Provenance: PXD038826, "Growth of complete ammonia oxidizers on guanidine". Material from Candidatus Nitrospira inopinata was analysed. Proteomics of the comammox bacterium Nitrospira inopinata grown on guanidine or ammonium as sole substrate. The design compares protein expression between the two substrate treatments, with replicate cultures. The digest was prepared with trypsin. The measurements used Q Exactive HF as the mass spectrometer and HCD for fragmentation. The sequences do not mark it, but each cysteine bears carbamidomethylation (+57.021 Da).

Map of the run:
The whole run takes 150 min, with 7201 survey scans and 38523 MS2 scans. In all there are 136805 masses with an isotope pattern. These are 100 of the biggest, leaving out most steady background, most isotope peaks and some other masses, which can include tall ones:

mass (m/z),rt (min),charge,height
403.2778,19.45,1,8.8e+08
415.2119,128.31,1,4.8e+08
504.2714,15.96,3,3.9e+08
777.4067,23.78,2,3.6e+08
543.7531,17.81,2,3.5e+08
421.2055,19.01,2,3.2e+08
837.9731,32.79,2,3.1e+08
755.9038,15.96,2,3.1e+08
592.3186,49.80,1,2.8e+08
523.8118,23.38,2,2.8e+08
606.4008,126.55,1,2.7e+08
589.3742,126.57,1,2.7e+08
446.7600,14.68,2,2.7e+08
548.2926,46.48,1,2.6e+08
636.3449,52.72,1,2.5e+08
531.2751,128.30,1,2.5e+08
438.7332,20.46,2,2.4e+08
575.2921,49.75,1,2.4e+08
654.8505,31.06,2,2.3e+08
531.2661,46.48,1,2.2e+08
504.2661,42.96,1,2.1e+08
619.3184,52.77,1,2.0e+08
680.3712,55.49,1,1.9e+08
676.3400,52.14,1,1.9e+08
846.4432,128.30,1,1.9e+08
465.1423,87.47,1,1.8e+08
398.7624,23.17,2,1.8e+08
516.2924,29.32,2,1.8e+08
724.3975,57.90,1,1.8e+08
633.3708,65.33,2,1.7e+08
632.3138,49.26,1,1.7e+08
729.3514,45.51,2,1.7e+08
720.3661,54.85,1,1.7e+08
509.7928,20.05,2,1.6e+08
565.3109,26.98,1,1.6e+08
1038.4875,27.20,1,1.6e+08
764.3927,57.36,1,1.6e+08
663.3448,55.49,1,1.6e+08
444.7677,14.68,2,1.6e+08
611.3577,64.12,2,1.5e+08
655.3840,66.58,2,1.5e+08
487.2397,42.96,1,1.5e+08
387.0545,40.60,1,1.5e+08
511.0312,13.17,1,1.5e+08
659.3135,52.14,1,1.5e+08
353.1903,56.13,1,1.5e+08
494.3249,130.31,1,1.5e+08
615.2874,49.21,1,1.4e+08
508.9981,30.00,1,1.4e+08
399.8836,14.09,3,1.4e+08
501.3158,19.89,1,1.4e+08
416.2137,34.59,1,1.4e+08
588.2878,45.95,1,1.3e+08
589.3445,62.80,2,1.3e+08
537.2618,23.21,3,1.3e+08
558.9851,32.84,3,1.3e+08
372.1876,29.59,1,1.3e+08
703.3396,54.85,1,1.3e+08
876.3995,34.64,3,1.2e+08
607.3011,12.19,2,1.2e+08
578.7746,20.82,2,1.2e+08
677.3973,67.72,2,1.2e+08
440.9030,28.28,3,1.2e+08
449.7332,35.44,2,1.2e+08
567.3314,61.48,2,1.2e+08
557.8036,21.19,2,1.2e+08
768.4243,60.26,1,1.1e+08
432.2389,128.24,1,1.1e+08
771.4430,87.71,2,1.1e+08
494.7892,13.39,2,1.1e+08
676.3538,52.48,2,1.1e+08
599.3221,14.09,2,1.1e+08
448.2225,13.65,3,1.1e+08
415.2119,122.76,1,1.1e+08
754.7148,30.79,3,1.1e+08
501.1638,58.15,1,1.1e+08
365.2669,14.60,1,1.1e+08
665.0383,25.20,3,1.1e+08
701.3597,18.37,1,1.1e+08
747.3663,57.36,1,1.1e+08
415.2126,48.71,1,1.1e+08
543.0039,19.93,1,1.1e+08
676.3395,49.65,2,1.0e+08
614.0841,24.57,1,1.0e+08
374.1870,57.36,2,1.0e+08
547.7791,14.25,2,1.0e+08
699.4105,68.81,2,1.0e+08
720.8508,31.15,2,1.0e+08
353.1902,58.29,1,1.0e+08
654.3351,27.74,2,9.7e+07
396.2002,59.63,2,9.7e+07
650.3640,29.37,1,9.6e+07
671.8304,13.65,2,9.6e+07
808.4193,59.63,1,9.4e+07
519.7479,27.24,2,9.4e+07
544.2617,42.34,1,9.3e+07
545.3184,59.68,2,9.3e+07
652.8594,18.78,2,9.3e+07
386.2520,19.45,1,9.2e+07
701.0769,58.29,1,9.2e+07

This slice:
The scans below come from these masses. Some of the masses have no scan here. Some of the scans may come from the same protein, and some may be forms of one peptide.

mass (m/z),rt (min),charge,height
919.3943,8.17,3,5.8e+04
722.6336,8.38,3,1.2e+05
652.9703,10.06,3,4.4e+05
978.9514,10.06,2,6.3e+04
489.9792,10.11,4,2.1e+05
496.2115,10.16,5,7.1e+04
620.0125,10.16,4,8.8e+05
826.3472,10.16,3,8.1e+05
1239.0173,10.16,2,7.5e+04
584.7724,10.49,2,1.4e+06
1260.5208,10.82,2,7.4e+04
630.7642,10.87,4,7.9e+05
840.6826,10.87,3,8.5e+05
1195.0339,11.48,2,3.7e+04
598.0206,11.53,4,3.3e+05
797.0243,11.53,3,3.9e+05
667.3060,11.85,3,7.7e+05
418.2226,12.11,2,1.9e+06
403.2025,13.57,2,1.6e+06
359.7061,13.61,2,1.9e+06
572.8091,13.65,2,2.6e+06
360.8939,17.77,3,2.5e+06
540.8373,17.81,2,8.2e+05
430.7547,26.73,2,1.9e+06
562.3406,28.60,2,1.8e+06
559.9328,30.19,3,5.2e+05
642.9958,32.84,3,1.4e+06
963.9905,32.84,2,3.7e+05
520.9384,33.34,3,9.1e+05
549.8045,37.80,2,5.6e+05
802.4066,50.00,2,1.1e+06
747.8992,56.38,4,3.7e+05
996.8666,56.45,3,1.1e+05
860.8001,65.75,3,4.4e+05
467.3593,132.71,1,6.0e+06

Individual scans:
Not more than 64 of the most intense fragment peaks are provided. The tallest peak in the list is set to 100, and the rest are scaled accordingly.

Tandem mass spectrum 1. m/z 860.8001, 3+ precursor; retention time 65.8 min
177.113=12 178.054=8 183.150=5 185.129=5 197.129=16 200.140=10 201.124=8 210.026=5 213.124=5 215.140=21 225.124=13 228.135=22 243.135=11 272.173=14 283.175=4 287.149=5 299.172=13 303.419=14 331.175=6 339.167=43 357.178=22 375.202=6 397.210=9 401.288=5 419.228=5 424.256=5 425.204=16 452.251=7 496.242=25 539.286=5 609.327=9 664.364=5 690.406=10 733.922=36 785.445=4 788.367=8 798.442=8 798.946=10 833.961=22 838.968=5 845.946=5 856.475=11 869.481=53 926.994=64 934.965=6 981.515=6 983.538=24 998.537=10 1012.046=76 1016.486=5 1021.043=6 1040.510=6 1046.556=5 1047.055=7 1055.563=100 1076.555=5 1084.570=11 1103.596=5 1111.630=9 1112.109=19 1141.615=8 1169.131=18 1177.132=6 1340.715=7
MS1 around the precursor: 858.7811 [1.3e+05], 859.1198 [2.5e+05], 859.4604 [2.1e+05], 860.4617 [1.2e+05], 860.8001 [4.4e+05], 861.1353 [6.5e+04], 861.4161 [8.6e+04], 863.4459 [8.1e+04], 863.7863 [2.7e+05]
Marked peaks:
ion	m/z
y20++	1055.563
y19++	1012.046
y17++	926.994
y16++	869.481
b3-H2O	339.167
y13++	733.922
y18++	983.538
b3	357.178
int. LN	228.135
y15++	833.961
a2	215.140
y21++	1112.109
y22++	1169.131
int. PV	197.129
b2-H2O	225.124
b2	243.135
y12++	690.406
int. LN-CO	200.140
y14++ iso1	798.946
int. LS	201.124
y14++	798.442
y20-NH3++	1047.055
b4-H2O	452.251
b5-H2O	539.286
y3	401.288
int. LA	185.129
y21-NH3++	1103.596
y20-H2O++	1046.556
Proposed peptide: ELNLSGIDAAESPVSPERLAELLR with an M+1 precursor
Estimated confidence: 99%
Source protein: Aspartyl/glutamyl-tRNA(Asn/Gln) amidotransferase subunit B (gatB, A0A0S4KSA2, Candidatus Nitrospira)

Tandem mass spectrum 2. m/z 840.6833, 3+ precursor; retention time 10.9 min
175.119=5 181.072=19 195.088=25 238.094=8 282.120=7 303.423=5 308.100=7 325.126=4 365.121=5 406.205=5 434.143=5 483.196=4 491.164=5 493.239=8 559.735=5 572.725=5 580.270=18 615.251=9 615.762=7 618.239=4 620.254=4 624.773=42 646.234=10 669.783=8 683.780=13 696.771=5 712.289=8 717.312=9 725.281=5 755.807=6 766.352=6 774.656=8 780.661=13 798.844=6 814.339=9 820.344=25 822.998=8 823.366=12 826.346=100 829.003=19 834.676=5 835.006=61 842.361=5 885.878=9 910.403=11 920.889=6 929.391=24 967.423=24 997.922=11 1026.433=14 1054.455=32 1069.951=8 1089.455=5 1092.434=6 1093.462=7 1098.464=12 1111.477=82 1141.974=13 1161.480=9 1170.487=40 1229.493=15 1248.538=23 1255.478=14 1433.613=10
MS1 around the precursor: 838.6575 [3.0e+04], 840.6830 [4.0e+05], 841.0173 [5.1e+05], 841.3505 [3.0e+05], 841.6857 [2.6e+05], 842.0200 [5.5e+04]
Marked peaks:
ion	m/z
y12	1111.477
parent-NH3+++	835.006
y13++	624.773
y25++	1170.487
y11	1054.455
int. GH	195.088
y19++	929.391
y10	967.423
y13	1248.538
b1	181.072
y6	580.270
b13-NH3	1255.478
y21++	1026.433
y25+++	780.661
y24++	1141.974
y8	823.366
y23++	1098.464
y9	910.403
y20++	997.922
y15	1433.613
y15++	717.312
y25-H2O++	1161.480
y18++	885.878
b2	238.094
y22++	1069.951
y5	493.239
y12-H2O	1093.462
int. SGH	282.120
y13-H2O++	615.762
y7	766.352
y16++	798.844
b23-H2O++	1092.434
y17++	842.361
y4	406.205
b14-NH3++	696.771
y23-H2O++	1089.455
b15-NH3++	725.281
b12++	572.725
y1	175.119
parent-H2O+++	834.676
b3	325.126
Proposed peptide: [Carbamyl]-HGSGSGHSSSYGQHGSGSGWSSSSGR
Estimated confidence: 85%
Runners-up: something unlisted, 15%
Source protein: Hornerin (HRNR, Q86YZ3, Homo sapiens), a common contaminant

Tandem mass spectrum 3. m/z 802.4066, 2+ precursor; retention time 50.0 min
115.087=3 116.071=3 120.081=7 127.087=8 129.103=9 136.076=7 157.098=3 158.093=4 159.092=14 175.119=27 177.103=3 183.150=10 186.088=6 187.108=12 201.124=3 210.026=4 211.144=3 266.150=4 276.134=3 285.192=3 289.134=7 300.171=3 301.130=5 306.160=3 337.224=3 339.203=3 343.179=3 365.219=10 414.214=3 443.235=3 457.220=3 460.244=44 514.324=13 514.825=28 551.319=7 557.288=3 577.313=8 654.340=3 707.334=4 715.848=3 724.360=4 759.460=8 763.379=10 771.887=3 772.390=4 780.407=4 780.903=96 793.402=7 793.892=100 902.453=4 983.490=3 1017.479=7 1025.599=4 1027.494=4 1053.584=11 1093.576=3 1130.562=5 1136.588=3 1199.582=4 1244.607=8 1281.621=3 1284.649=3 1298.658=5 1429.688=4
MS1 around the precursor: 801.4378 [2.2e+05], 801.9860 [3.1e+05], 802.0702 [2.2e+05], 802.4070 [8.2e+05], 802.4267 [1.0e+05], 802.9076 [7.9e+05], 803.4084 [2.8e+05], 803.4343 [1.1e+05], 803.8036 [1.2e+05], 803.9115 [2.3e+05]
Marked peaks:
ion	m/z
parent-NH3++	793.892
y8++	460.244
y1	175.119
imm W	159.092
y7	763.379
a1	129.103
y5	577.313
y11-NH3	1244.607
y9-NH3	1017.479
y2-NH3	289.134
parent-H2O++	793.402
y10-NH3	1130.562
int. WN	301.130
b11	1298.658
b8	1027.494
b10	1199.582
b12	1429.688
y8-NH3	902.453
y1-NH3	158.093
y12++	724.360
y2	306.160
y12-NH3++	715.848
int. WNI	414.214
b1	157.098
b11-NH3	1281.621
b3	457.220
b2	343.179
Proposed peptide: [Carbamyl]-LWNIDRGETAVMR
Estimated confidence: 90%
Source protein: Aspartyl/glutamyl-tRNA(Asn/Gln) amidotransferase subunit B (gatB, A0A0S4KSA2, Candidatus Nitrospira)

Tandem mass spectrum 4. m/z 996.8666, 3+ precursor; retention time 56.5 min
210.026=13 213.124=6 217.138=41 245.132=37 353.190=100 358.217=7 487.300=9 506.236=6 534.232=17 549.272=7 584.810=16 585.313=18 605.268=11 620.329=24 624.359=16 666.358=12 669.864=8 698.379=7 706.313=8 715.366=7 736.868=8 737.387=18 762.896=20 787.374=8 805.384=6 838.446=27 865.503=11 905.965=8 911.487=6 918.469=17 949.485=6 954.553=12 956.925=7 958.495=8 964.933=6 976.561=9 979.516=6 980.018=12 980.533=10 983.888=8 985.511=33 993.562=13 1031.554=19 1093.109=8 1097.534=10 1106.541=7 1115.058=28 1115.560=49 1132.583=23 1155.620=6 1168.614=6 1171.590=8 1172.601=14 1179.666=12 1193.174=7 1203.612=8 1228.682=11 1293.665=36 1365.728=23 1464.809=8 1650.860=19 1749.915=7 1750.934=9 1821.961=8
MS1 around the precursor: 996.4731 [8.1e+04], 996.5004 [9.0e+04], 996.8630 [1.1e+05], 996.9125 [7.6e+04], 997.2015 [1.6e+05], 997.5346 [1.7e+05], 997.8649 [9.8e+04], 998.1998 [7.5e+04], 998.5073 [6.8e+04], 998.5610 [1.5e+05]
Marked peaks:
ion	m/z
b12++	620.329
y12	1365.728
b15++	762.896
b10	1031.554
y15	1650.860
b11++ iso1	585.313
b5	534.232
b9	918.469
b11++	584.810
y5	624.359
y8	993.562
y10	1179.666
y18++ iso1	980.018
b6	605.268
y7	865.503
y4	487.300
b13++	669.864
b7	706.313
b8-H2O	787.374
b14++	698.379
y16	1749.915
b11	1168.614
a5	506.236
y18++	979.516
b8	805.384
Proposed peptide: [Gln->pyro-Glu]-QGVEHATVLLHAVGEVGESVQQIHNVVR
Estimated confidence: 99%
Source protein: DUF948 domain-containing protein (NITINOP_2371, A0A0S4KU61, Candidatus Nitrospira)

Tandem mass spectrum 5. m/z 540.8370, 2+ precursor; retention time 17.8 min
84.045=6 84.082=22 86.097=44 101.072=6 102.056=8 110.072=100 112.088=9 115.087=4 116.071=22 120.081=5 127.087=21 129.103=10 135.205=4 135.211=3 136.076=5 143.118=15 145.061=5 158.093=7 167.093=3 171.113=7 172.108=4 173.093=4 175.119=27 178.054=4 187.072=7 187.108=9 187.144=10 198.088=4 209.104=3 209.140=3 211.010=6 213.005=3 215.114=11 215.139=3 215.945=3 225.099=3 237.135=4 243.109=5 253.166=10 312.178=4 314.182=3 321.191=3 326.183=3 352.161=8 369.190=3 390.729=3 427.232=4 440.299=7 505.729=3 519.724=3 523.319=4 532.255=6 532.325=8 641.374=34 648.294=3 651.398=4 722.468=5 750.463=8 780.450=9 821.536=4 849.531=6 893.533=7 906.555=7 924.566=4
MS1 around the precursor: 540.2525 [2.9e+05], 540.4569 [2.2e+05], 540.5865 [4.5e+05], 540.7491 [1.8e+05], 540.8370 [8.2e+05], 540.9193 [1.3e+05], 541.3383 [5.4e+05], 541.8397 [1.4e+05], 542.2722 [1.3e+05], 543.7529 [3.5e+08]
Marked peaks:
ion	m/z
imm L/I	86.097
y6	641.374
y1	175.119
a2	143.118
y2-NH3	215.114
imm R-NH3	112.088
y7-NH3	780.450
b7	750.463
parent-NH3++	532.325
b2	171.113
y1-NH3	158.093
y8-NH3	893.533
b9	906.555
b4	440.299
b8	849.531
a7	722.468
b6	651.398
a8	821.536
y6++	321.191
y7-NH3++	390.729
y3-NH3	314.182
Proposed peptide: GIIRPNVVGR
Estimated confidence: 99%
Source protein: Putative Surface antigen D15 (NITINOP_1575, A0A0S4KVN6, Candidatus Nitrospira)

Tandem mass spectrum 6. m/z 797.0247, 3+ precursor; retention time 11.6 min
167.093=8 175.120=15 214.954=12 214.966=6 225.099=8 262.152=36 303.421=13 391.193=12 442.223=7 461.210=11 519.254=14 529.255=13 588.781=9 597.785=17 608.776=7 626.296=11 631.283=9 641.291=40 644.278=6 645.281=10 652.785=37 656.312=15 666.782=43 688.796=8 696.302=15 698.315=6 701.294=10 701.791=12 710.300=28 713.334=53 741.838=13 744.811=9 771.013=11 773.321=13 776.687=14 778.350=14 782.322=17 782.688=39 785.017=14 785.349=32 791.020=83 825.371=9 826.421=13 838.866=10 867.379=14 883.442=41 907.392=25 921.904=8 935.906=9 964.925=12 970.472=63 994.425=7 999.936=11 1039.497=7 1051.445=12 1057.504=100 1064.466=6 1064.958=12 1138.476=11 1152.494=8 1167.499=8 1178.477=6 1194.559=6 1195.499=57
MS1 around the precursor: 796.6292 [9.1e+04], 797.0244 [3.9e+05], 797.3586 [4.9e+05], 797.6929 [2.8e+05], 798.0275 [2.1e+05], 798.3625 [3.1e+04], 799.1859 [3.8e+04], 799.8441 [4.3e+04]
Marked peaks:
ion	m/z
y10	1057.504
parent-H2O+++	791.020
y9	970.472
b12	1195.499
y6	713.334
b13++	666.782
y8	883.442
y2	262.152
b14++	710.300
b8	907.392
b16++	782.322
y11++	597.785
y1	175.120
y6-NH3	696.302
y5	656.312
b18++	867.379
y4	519.254
b7	778.350
b16-H2O++	773.321
y7	826.421
y15++	741.838
y10++	529.255
y19++	964.925
b14-NH3++	701.791
y3	391.193
b10	1051.445
b4	461.210
b11	1138.476
y12++	626.296
b20++	999.936
b17++	838.866
b14-H2O++	701.294
y11-H2O++	588.781
b19++	935.906
b15-H2O++	744.811
a12	1167.499
int. HS	225.099
y8++	442.223
b9	994.425
y10-H2O	1039.497
b21++	1064.466
b12-NH3	1178.477
y11	1194.559
Proposed peptide: [Carbamyl]-SSSRGPYESGSGHSSGLGHQESR
Estimated confidence: 90%
Source protein: Hornerin (HRNR, Q86YZ3, Homo sapiens), a common contaminant

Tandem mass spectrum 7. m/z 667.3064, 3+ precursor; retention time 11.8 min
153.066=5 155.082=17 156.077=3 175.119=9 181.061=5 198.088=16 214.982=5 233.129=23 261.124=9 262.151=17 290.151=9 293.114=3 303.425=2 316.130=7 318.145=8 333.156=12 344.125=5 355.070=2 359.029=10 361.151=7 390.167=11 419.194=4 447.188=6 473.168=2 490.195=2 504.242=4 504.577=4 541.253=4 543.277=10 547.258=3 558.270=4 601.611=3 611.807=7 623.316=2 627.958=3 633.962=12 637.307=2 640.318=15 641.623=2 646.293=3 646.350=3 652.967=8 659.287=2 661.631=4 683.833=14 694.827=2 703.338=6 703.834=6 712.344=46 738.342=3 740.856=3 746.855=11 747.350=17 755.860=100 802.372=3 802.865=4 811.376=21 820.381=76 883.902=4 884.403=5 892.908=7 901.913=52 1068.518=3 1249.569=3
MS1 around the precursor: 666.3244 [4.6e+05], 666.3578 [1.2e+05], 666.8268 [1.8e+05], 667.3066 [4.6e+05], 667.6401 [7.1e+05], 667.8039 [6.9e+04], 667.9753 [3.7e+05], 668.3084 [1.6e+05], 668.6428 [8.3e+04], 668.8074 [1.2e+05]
Marked peaks:
ion	m/z
y15++	755.860
y16++	820.381
y17++	901.913
y14++	712.344
int. PY-CO	233.129
y16-H2O++	811.376
y2	262.151
y15-NH3++	747.350
b2	198.088
y12++	640.318
y13++	683.833
y18+++	633.962
a3	333.156
y15-H2O++	746.855
int. PYE	390.167
y10++	543.277
int. PY	261.124
y1	175.119
y17-H2O++	892.908
y11++	611.807
b3	361.151
y14-NH3++	703.834
y14-H2O++	703.338
parent-NH3+++	661.631
y16+++	547.258
int. YE	293.114
y10-NH3	1068.518
y17+++	601.611
b4	490.195
Proposed peptide: [Carbamyl]-GPYESGSGHSSGLGHRESR
Estimated confidence: 65%
Runners-up: something unlisted, 35%
Source protein: Hornerin (HRNR, Q86YZ3, Homo sapiens), a common contaminant, if the peptide is right

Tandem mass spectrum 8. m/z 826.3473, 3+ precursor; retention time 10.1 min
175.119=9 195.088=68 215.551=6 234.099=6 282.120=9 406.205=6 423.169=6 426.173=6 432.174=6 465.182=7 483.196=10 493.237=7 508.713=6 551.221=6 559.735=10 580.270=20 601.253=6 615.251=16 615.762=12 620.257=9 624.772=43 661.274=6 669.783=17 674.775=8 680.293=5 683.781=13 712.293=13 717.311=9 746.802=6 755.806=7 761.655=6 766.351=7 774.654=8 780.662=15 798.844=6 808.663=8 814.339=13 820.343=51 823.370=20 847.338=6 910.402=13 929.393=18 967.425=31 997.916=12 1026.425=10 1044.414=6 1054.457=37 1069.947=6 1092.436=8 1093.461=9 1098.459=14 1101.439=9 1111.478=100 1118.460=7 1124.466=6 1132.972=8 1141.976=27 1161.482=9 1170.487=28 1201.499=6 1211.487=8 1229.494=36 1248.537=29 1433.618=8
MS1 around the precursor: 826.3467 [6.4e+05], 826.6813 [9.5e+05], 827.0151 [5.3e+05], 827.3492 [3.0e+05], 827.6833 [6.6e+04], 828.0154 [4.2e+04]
Compared with scan 2, the neutral mass is about 43.01 Da lighter. Shared peaks include scan 2's y19++, y20++, y21++, y22++, y23++, y24++, y25++ and y25+++. Moved by the same mass, divided by the ion's charge: that scan's b2 to 195.088, b3 to 282.120, b12++ to 551.221.
Marked peaks:
ion	m/z
y12	1111.478
b2	195.088
parent-H2O+++	820.343
y13++	624.772
y11	1054.457
b13	1229.494
y10	967.425
y13	1248.537
y25++	1170.487
y24++	1141.976
y6	580.270
y8	823.370
y19++	929.393
b13++	615.251
y25+++	780.662
y23++	1098.459
y9	910.402
b14++	683.781
b15++	712.293
y13-H2O++	615.762
y20++	997.916
y21++	1026.425
b6	483.196
y15++	717.311
y25-H2O++	1161.482
b3	282.120
y12-H2O	1093.461
b7	620.257
b12	1101.439
y1	175.119
y24-H2O++	1132.972
b14-H2O++	674.775
b13-H2O	1211.487
y15	1433.618
y5	493.237
y7	766.351
b6-H2O	465.182
b16++	755.806
b11	1044.414
y24+++	761.655
b10-H2O++	432.174
b16-H2O++	746.802
b5	426.173
y22++	1069.947
b12++	551.221
b19-H2O++	847.338
y4	406.205
y16++	798.844
a13	1201.499
y14-NH3++	680.293
Proposed peptide: HGSGSGHSSSYGQHGSGSGWSSSSGR
Estimated confidence: 99%
Source protein: Hornerin (HRNR, Q86YZ3, Homo sapiens), a common contaminant

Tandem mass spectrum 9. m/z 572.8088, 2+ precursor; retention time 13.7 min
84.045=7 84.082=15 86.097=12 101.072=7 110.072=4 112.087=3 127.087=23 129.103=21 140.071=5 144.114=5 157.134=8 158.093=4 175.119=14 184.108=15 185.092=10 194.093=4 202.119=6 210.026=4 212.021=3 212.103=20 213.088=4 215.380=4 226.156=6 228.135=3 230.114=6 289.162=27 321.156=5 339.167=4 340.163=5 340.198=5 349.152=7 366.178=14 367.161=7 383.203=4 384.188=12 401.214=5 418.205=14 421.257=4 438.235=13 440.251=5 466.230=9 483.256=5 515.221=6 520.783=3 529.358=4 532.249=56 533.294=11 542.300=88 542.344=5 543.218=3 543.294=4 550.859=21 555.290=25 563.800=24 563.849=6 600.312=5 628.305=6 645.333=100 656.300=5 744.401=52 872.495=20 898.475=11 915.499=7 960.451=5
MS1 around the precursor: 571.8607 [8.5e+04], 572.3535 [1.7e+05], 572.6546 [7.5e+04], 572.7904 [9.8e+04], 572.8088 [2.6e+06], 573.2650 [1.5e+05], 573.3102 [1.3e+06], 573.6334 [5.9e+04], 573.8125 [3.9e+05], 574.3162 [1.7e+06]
Marked peaks:
ion	m/z
y6	645.333
y5	532.249
y7	744.401
y3	289.162
parent-H2O++	563.800
b2-H2O	212.103
y1	175.119
y4	418.205
b3-NH3	384.188
imm L/I	86.097
y8-NH3	898.475
a1	101.072
imm E-H2O	84.045
y8	915.499
y6-NH3	628.305
y5-NH3	515.221
b2	230.114
a2	202.119
b4-NH3	483.256
b3	401.214
y1-NH3	158.093
b2-NH3	213.088
b3-H2O	383.203
imm R-NH3	112.087
int. LN	228.135
Proposed peptide: QTK[Carbamyl]VLNEGGR
Estimated confidence: 90%
Source protein: Aspartyl/glutamyl-tRNA(Asn/Gln) amidotransferase subunit B (gatB, A0A0S4KSA2, Candidatus Nitrospira)

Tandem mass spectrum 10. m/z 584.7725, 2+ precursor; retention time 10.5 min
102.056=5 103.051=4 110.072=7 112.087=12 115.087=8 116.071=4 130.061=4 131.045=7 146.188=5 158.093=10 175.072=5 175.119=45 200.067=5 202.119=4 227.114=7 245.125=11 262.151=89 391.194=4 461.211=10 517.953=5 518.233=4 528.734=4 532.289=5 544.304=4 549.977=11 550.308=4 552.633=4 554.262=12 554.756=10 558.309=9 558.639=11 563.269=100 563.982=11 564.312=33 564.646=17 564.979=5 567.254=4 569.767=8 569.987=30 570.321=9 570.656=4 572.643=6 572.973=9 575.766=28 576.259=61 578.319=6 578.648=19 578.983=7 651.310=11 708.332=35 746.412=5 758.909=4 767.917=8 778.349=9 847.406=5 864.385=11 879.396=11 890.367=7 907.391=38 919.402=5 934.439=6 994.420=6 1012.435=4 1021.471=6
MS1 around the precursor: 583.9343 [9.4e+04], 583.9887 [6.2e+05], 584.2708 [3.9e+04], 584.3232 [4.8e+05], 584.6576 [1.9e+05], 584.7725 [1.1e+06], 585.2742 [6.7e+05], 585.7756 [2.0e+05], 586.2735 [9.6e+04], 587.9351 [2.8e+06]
Marked peaks:
ion	m/z
y2	262.151
parent-NH3++	576.259
y1	175.119
b8	907.391
y6	708.332
parent-H2O++	575.766
y4	554.262
imm R-NH3	112.087
y5	651.310
y2-NH3	245.125
a8	879.396
y1-NH3	158.093
b4	461.211
b7	778.349
b1	131.045
b8-NH3	890.367
y9-NH3	1021.471
y8-NH3	934.439
b9	994.420
imm E	102.056
b2-H2O	200.067
int. SS	175.072
y7-NH3	847.406
b5	518.233
a1	103.051
y3	391.194
Proposed peptide: [Carbamyl]-SSSRGPYESR
Estimated confidence: 90%
Source protein: Hornerin (HRNR, Q86YZ3, Homo sapiens), a common contaminant

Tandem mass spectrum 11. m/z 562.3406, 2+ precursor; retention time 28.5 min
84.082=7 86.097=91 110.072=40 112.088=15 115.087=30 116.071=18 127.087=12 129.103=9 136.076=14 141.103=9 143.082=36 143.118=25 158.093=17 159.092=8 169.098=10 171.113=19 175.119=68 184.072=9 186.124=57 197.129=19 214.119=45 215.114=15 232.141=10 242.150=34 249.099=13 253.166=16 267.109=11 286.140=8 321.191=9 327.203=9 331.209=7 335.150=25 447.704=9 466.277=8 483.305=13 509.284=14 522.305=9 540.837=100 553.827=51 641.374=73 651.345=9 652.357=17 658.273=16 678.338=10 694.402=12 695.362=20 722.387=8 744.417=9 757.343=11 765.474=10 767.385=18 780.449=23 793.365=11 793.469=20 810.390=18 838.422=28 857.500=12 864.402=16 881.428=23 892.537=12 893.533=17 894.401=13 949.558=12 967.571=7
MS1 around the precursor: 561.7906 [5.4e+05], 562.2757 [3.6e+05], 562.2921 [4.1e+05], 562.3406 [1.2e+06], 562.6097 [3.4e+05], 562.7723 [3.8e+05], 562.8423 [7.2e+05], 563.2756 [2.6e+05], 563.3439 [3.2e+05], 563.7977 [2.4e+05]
Against scan 5, the neutral mass is about 43.01 Da heavier. The peaks in common include scan 5's y1, y6 and y6++. Shifted by that mass: that scan's b2 to 214.119, b4 to 483.305, b6 to 694.402, b7 to 793.469, b8 to 892.537.
Marked peaks:
ion	m/z
imm L/I	86.097
y6	641.374
y1	175.119
a2	186.124
parent-NH3++	553.827
b2	214.119
y7-NH3	780.449
b7	793.469
y8-NH3	893.533
y1-NH3	158.093
y2-NH3	215.114
imm R-NH3	112.088
b4	483.305
b6	694.402
b9	949.558
b8	892.537
y2	232.141
a7	765.474
b3	327.203
y6++	321.191
b4-NH3	466.277
y3	331.209
Proposed peptide: [Carbamyl]-GIIRPNVVGR
Estimated confidence: 85%
Runners-up: something unlisted, 15%
Source protein: Putative Surface antigen D15 (NITINOP_1575, A0A0S4KVN6, Candidatus Nitrospira)

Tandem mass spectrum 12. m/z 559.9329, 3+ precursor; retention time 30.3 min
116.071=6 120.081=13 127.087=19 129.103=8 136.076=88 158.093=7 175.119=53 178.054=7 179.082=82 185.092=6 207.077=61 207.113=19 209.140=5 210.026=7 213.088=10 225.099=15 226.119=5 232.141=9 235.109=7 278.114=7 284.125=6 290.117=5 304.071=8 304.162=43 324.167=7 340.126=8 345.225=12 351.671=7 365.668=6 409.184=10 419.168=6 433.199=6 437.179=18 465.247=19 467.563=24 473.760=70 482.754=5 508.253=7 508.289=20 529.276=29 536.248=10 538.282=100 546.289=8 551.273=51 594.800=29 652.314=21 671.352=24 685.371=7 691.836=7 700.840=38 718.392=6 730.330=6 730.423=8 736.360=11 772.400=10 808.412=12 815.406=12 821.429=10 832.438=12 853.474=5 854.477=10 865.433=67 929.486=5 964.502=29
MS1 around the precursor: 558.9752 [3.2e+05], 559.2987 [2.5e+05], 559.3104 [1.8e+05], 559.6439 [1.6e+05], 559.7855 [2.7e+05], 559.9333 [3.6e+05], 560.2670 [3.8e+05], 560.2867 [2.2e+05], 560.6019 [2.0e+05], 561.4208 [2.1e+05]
Marked peaks: -
Proposed peptide: unassigned

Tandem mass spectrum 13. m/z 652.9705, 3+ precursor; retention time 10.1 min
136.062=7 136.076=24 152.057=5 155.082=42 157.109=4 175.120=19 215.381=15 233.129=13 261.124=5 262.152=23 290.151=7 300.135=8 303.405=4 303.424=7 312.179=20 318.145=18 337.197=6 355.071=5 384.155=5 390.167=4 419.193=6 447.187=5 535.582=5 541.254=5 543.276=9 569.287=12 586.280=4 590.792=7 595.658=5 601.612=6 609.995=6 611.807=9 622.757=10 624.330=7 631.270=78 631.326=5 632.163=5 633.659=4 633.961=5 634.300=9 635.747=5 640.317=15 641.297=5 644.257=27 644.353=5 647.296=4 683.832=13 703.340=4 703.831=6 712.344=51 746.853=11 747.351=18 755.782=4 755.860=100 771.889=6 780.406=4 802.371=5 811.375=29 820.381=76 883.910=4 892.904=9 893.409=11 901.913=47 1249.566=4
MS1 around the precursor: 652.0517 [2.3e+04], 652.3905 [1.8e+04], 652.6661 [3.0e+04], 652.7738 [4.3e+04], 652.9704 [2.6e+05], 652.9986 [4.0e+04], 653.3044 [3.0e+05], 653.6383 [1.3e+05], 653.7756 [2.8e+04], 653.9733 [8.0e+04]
Marked peaks:
ion	m/z
y15++	755.860
y16++	820.381
y14++	712.344
y17++	901.913
b2	155.082
y16-H2O++	811.375
imm Y	136.076
y2	262.152
y1	175.120
y15-NH3++	747.351
b3	318.145
y12++	640.317
int. PY-CO	233.129
y13++	683.832
y17-H2O++ iso1	893.409
y15-H2O++	746.853
y11++	611.807
y10++	543.276
y18+++ iso1	634.300
y17-H2O++	892.904
b3-H2O	300.135
a3	290.151
y14-NH3++	703.831
y17+++	601.612
a4	419.193
y18+++	633.961
b4	447.187
int. PY	261.124
parent-NH3+++	647.296
y1-H2O	157.109
y14-H2O++	703.340
int. PYE	390.167
Proposed peptide: GPYESGSGHSSGLGHRESR
Estimated confidence: 99%
Source protein: Hornerin (HRNR, Q86YZ3, Homo sapiens), a common contaminant

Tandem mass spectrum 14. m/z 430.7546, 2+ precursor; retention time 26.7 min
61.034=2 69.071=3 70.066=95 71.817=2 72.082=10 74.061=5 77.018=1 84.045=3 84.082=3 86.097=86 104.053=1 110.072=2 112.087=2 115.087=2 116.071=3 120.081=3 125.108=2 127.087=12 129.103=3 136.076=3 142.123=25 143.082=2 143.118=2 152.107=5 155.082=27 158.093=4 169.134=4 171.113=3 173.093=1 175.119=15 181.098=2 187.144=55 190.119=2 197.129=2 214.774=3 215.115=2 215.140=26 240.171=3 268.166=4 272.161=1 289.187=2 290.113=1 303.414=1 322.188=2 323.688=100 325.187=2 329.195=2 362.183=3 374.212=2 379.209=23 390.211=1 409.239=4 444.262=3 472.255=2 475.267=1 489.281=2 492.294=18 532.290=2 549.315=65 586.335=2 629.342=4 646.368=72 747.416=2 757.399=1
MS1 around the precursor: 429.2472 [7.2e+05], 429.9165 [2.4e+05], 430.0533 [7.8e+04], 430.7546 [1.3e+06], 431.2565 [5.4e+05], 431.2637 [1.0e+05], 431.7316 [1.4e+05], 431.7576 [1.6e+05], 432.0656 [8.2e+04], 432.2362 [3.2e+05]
Marked peaks:
ion	m/z
y6++	323.688
imm P	70.066
imm L/I	86.097
y6	646.368
y5	549.315
a2	187.144
int. PG	155.082
b2	215.140
y3	379.209
y4	492.294
y1	175.119
int. PG-CO	127.087
imm T	74.061
y6-NH3	629.342
int. PGI	268.166
y1-NH3	158.093
y3-NH3	362.183
int. GI	171.113
imm F	120.081
y7++	374.212
y7	747.416
y2	322.188
int. PGIG	325.187
int. PGIGF	472.255
imm R-NH3	112.087
y5-NH3	532.290
int. GI-CO	143.118
b2-H2O	197.129
y4-NH3	475.267
Proposed peptide: ITPGIGFR
Estimated confidence: 99%
Source protein: Putative Surface antigen D15 (NITINOP_1575, A0A0S4KVN6, Candidatus Nitrospira)

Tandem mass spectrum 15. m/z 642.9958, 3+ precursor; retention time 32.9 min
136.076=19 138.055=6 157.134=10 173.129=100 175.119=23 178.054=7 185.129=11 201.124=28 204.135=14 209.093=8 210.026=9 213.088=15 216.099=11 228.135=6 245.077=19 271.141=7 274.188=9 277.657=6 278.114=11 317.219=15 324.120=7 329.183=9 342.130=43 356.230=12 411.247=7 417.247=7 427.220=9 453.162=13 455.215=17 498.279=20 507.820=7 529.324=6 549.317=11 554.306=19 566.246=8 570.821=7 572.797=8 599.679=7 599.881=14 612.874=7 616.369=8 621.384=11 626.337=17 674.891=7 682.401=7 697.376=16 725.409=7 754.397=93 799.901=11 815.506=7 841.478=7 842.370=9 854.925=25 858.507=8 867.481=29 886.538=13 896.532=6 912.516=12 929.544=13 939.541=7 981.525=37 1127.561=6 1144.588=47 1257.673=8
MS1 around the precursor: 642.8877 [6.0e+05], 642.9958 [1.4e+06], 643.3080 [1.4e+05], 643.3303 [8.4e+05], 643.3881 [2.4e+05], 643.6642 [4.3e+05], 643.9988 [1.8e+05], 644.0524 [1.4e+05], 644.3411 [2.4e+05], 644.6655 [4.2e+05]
Marked peaks:
ion	m/z
a2	173.129
y7	754.397
y10	1144.588
int. PDE	342.130
y9	981.525
y8	867.481
b2	201.124
y15-H2O++	854.925
y1	175.119
y4	498.279
int. DE	245.077
imm Y	136.076
int. PDEI	455.215
y5	626.337
y6	697.376
int. PD	213.088
y14++	799.901
int. YN	278.114
int. QS	216.099
y2	274.188
b3	329.183
y10++	572.797
y11	1257.673
y3	411.247
int. PDE-H2O	324.120
int. VQ	228.135
y10-NH3	1127.561
Proposed peptide: TVQPDEIYNLGAQSHVR
Estimated confidence: 99%
Source protein: GDP-mannose 4,6-dehydratase (gmd, A0A0S4KZN7, Candidatus Nitrospira)

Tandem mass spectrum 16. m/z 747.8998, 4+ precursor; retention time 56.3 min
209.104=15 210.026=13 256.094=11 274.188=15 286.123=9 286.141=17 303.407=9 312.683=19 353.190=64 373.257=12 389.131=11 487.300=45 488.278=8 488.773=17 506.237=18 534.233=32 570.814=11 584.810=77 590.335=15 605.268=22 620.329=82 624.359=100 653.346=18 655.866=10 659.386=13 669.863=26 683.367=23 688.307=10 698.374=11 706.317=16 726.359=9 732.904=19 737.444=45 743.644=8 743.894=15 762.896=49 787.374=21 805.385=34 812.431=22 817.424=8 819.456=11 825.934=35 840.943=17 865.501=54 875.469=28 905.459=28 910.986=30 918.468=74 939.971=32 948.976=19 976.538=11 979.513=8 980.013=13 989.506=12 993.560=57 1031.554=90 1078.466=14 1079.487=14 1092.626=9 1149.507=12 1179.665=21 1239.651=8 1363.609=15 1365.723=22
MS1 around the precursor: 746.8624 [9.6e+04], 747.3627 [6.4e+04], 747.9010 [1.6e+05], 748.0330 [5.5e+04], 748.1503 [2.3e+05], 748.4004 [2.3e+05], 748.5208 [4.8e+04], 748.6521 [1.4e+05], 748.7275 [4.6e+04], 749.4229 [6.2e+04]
The same neutral mass as scan 4, in a different charge state and at about the same time. Shared peaks include that scan's b15++, y4, y5, y7, y8, y10, y12 and y18++.
Marked peaks:
ion	m/z
y5	624.359
b10	1031.554
b12++	620.329
b11++	584.810
b9	918.468
y8	993.560
y7	865.501
b15++	762.896
y6	737.444
y4	487.300
y15++	825.934
b8	805.385
b19-H2O++	939.971
b5	534.233
y17++	910.986
y16++	875.469
b18++	905.459
b13++	669.863
y12++	683.367
b16++	812.431
b6	605.268
y12	1365.723
b8-H2O	787.374
y10	1179.665
y5++	312.683
b19++	948.976
y13++	732.904
a5	506.237
y18+++	653.346
int. GVE	286.141
b17++	840.943
y8-NH3++	488.773
b7	706.317
int. HA	209.104
parent-NH3++++ iso1	743.894
y10++	590.335
y2	274.188
y18++ iso1	980.013
y3	373.257
b20-H2O++	989.506
y8-NH3	976.538
b14++	698.374
b7-H2O	688.307
y9	1092.626
y15-NH3++	817.424
parent-NH3++++	743.644
y18++	979.513
b12	1239.651
Proposed peptide: [Gln->pyro-Glu]-QGVEHATVLLHAVGEVGESVQQIHNVVR
Estimated confidence: 99%
Source protein: DUF948 domain-containing protein (NITINOP_2371, A0A0S4KU61, Candidatus Nitrospira)

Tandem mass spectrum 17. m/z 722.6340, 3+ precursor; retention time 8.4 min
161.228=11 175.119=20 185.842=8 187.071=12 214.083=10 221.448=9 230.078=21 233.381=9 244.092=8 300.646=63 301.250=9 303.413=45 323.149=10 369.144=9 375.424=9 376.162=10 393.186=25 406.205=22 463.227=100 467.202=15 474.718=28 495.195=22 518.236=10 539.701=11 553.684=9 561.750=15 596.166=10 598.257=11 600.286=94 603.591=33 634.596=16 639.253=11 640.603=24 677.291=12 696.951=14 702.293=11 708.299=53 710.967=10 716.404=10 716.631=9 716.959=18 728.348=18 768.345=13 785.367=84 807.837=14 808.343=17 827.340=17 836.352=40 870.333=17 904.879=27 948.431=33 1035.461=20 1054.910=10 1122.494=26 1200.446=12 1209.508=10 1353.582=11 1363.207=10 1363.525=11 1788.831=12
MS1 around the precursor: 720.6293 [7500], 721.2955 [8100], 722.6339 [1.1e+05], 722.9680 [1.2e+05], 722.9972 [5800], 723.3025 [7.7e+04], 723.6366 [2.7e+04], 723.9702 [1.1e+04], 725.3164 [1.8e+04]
Marked peaks:
ion	m/z
y5	463.227
y6	600.286
y8	785.367
y6++	300.646
y18++	836.352
y19+++	603.591
y9	948.431
y9++	474.718
y19++	904.879
y11	1122.494
y8++	393.186
y4	406.205
b4	495.195
b2	230.078
y10	1035.461
y1	175.119
y7	728.348
parent-NH3+++	716.959
y18-H2O++	827.340
b9	870.333
y17++ iso1	808.343
a4	467.202
y11++	561.750
y17++	807.837
y8-NH3	768.345
y14++	677.291
b13-H2O	1200.446
b14-H2O	1363.525
b6	639.253
y14	1353.582
y10++	518.236
int. QHG	323.149
parent-H2O+++	716.631
Proposed peptide: [Carbamyl]-GEQHGSSSGSSSSYGQHGSGSR
Estimated confidence: 90%
Source protein: Hornerin (HRNR, Q86YZ3, Homo sapiens), a common contaminant

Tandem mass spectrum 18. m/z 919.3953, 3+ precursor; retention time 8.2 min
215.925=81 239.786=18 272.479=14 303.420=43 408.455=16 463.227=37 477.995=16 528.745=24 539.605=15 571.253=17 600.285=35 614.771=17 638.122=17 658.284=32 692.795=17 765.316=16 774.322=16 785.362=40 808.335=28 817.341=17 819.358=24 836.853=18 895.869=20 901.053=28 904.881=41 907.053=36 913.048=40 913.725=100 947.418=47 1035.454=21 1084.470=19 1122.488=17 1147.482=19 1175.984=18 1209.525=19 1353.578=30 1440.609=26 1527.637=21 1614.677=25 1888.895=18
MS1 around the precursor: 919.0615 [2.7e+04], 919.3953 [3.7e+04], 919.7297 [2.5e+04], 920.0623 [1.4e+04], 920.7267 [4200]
Marked peaks:
ion	m/z
b9	947.418
y19++	904.881
parent-H2O+++	913.048
y8	785.362
y5	463.227
y6	600.285
b13++	658.284
y14	1353.578
b17-H2O++	808.335
y15	1440.609
y17	1614.677
b8	819.358
y10	1035.454
y16	1527.637
b19-NH3++	895.869
b10	1084.470
y12	1209.525
b17++	817.341
b12++	614.771
y11	1122.488
b14-H2O++	692.795
b11++	571.253
b16-NH3++	765.316
Proposed peptide: SGQSSRSEQHGSSSGSSSSYGQHGSGSR with an M+1 precursor
Estimated confidence: 90%
Source protein: Hornerin (HRNR, Q86YZ3, Homo sapiens), a common contaminant

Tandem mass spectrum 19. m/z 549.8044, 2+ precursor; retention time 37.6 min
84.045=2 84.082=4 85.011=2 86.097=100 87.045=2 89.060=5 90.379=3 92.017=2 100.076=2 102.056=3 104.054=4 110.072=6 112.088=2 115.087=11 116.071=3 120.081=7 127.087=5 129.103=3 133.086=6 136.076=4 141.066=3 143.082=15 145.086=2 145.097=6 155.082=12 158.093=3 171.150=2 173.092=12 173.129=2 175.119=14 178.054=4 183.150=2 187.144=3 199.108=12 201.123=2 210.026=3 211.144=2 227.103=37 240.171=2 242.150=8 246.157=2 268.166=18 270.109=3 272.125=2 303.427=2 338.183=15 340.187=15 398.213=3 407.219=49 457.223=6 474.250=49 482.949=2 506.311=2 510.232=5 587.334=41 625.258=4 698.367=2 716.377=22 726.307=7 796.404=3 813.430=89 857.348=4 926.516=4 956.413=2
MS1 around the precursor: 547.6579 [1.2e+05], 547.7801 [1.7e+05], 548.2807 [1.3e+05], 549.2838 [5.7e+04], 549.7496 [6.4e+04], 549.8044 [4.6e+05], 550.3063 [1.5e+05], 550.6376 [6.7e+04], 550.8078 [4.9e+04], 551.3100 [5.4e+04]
Marked peaks:
ion	m/z
imm L/I	86.097
y7	813.430
y7++	407.219
y4	474.250
y5	587.334
int. PE	227.103
y6	716.377
b3-H2O	268.166
int. LPE	340.187
y1	175.119
b2-H2O	155.082
int. PE-CO	199.108
b2	173.092
a2	145.097
y4-NH3	457.223
y8	926.516
imm M	104.054
imm E	102.056
y7-H2O++	398.213
y1-NH3	158.093
y7-NH3	796.404
imm E-H2O	84.045
int. LP	211.144
y2	246.157
y6-H2O	698.367
imm R-NH3	112.088
int. LP-CO	183.150
Proposed peptide: ATLPELPMAR
Estimated confidence: 99%
Source protein: Aspartyl/glutamyl-tRNA(Asn/Gln) amidotransferase subunit B (gatB, A0A0S4KSA2, Candidatus Nitrospira)

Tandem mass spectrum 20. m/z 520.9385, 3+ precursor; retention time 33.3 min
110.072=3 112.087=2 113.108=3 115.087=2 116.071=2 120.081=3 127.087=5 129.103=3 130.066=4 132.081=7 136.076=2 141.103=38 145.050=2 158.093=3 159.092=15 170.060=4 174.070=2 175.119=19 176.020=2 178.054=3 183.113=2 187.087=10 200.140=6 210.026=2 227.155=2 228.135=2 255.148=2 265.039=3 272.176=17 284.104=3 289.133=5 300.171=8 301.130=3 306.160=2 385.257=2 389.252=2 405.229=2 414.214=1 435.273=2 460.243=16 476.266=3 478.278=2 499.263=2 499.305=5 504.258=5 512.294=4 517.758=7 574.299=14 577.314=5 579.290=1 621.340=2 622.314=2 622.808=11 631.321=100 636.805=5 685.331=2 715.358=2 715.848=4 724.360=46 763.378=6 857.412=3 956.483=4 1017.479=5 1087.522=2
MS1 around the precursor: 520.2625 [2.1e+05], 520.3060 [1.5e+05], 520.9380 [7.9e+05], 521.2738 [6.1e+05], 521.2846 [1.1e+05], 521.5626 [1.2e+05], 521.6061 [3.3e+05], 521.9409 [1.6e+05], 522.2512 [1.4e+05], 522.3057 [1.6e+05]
Relative to scan 3, this peptide measures about 43.00 Da lighter. Shared peaks include that scan's y1, y2, y5, y7, y8++ and y12++. Moved by the same mass: that scan's b2 to 300.171, b3 to 414.214.
Marked peaks:
ion	m/z
y11++	631.321
y12++	724.360
y1	175.119
a2	272.176
y8++	460.243
imm W	159.092
y10++	574.299
y11-NH3++	622.808
b2	300.171
y9++	517.758
int. NI-CO	200.140
y7	763.378
y5	577.314
y9-NH3	1017.479
y2-NH3	289.133
y12-NH3++	715.848
y1-NH3	158.093
y4	476.266
int. WN	301.130
b12-NH3++	685.331
y11-H2O++	622.314
y2	306.160
int. NI	228.135
y3	405.229
y12-H2O++	715.358
imm R-NH3	112.087
int. NIDR	499.263
b3	414.214
Proposed peptide: LWNIDRGETAVMR
Estimated confidence: 99%
Source protein: Aspartyl/glutamyl-tRNA(Asn/Gln) amidotransferase subunit B (gatB, A0A0S4KSA2, Candidatus Nitrospira)

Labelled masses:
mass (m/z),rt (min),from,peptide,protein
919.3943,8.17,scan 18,SGQSSRSEQHGSSSGSSSSYGQHGSGSR with an M+1 precursor,"HRNR of Homo sapiens, a contaminant"
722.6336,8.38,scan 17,[Carbamyl]-GEQHGSSSGSSSSYGQHGSGSR,"HRNR of Homo sapiens, a contaminant"
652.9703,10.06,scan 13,GPYESGSGHSSGLGHRESR,"HRNR of Homo sapiens, a contaminant"
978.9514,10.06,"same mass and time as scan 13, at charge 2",GPYESGSGHSSGLGHRESR,"HRNR of Homo sapiens, a contaminant"
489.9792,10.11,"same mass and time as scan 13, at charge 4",GPYESGSGHSSGLGHRESR,"HRNR of Homo sapiens, a contaminant"
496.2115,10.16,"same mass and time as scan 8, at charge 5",HGSGSGHSSSYGQHGSGSGWSSSSGR,"HRNR of Homo sapiens, a contaminant"
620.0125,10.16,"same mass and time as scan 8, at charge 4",HGSGSGHSSSYGQHGSGSGWSSSSGR,"HRNR of Homo sapiens, a contaminant"
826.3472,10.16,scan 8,HGSGSGHSSSYGQHGSGSGWSSSSGR,"HRNR of Homo sapiens, a contaminant"
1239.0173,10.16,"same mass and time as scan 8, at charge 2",HGSGSGHSSSYGQHGSGSGWSSSSGR,"HRNR of Homo sapiens, a contaminant"
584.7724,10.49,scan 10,[Carbamyl]-SSSRGPYESR,"HRNR of Homo sapiens, a contaminant"
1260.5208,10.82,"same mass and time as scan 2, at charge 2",[Carbamyl]-HGSGSGHSSSYGQHGSGSGWSSSSGR,"HRNR of Homo sapiens, a contaminant"
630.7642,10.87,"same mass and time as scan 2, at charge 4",[Carbamyl]-HGSGSGHSSSYGQHGSGSGWSSSSGR,"HRNR of Homo sapiens, a contaminant"
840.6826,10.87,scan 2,[Carbamyl]-HGSGSGHSSSYGQHGSGSGWSSSSGR,"HRNR of Homo sapiens, a contaminant"
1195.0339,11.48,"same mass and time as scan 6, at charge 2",[Carbamyl]-SSSRGPYESGSGHSSGLGHQESR,"HRNR of Homo sapiens, a contaminant"
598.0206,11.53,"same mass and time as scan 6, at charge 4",[Carbamyl]-SSSRGPYESGSGHSSGLGHQESR,"HRNR of Homo sapiens, a contaminant"
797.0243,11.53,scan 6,[Carbamyl]-SSSRGPYESGSGHSSGLGHQESR,"HRNR of Homo sapiens, a contaminant"
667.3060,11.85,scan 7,[Carbamyl]-GPYESGSGHSSGLGHRESR (uncertain),"HRNR of Homo sapiens, a contaminant, if the peptide is right"
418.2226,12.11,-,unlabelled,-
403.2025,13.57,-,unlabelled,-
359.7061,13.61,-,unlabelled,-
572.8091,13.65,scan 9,QTK[Carbamyl]VLNEGGR,gatB
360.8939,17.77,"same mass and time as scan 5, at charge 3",GIIRPNVVGR,Putative Surface antigen D15 (A0A0S4KVN6)
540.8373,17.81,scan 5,GIIRPNVVGR,Putative Surface antigen D15 (A0A0S4KVN6)
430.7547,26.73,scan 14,ITPGIGFR,Putative Surface antigen D15 (A0A0S4KVN6)
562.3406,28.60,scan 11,[Carbamyl]-GIIRPNVVGR,Putative Surface antigen D15 (A0A0S4KVN6)
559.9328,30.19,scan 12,unlabelled,-
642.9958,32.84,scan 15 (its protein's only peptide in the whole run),TVQPDEIYNLGAQSHVR,gmd (rests on one peptide)
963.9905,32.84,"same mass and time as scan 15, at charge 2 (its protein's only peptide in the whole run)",TVQPDEIYNLGAQSHVR,gmd (rests on one peptide)
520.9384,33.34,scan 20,LWNIDRGETAVMR,gatB
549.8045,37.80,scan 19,ATLPELPMAR,gatB
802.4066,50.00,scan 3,[Carbamyl]-LWNIDRGETAVMR,gatB
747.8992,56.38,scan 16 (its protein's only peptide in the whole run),[Gln->pyro-Glu]-QGVEHATVLLHAVGEVGESVQQIHNVVR,DUF948 domain-containing protein (A0A0S4KU61) (rests on one peptide)
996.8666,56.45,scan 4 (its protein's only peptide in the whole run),[Gln->pyro-Glu]-QGVEHATVLLHAVGEVGESVQQIHNVVR,DUF948 domain-containing protein (A0A0S4KU61) (rests on one peptide)
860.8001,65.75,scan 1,ELNLSGIDAAESPVSPERLAELLR with an M+1 precursor,gatB
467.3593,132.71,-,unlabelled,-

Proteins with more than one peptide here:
- Scans 1, 3, 9, 19 and 20: 4 peptides of Aspartyl/glutamyl-tRNA(Asn/Gln) amidotransferase subunit B (gatB, A0A0S4KSA2, Candidatus Nitrospira). These scans cover residues 233-242, 249-261, 292-301 and 353-376 of its 476 residues.
- Scans 2, 6, 8, 10, 13, 17 and 18: 6 peptides of Hornerin (HRNR, Q86YZ3, Homo sapiens), a common contaminant. These scans cover residues 568-590, 964-991, 1038-1056, 1268-1277, 1365-1390 and 1910-1931 of its 2850 residues. Scan 7 may belong here too.
- Scans 5, 11 and 14: 2 peptides of Putative Surface antigen D15 (NITINOP_1575, A0A0S4KVN6, Candidatus Nitrospira). These scans cover residues 363-380 of its 400 residues.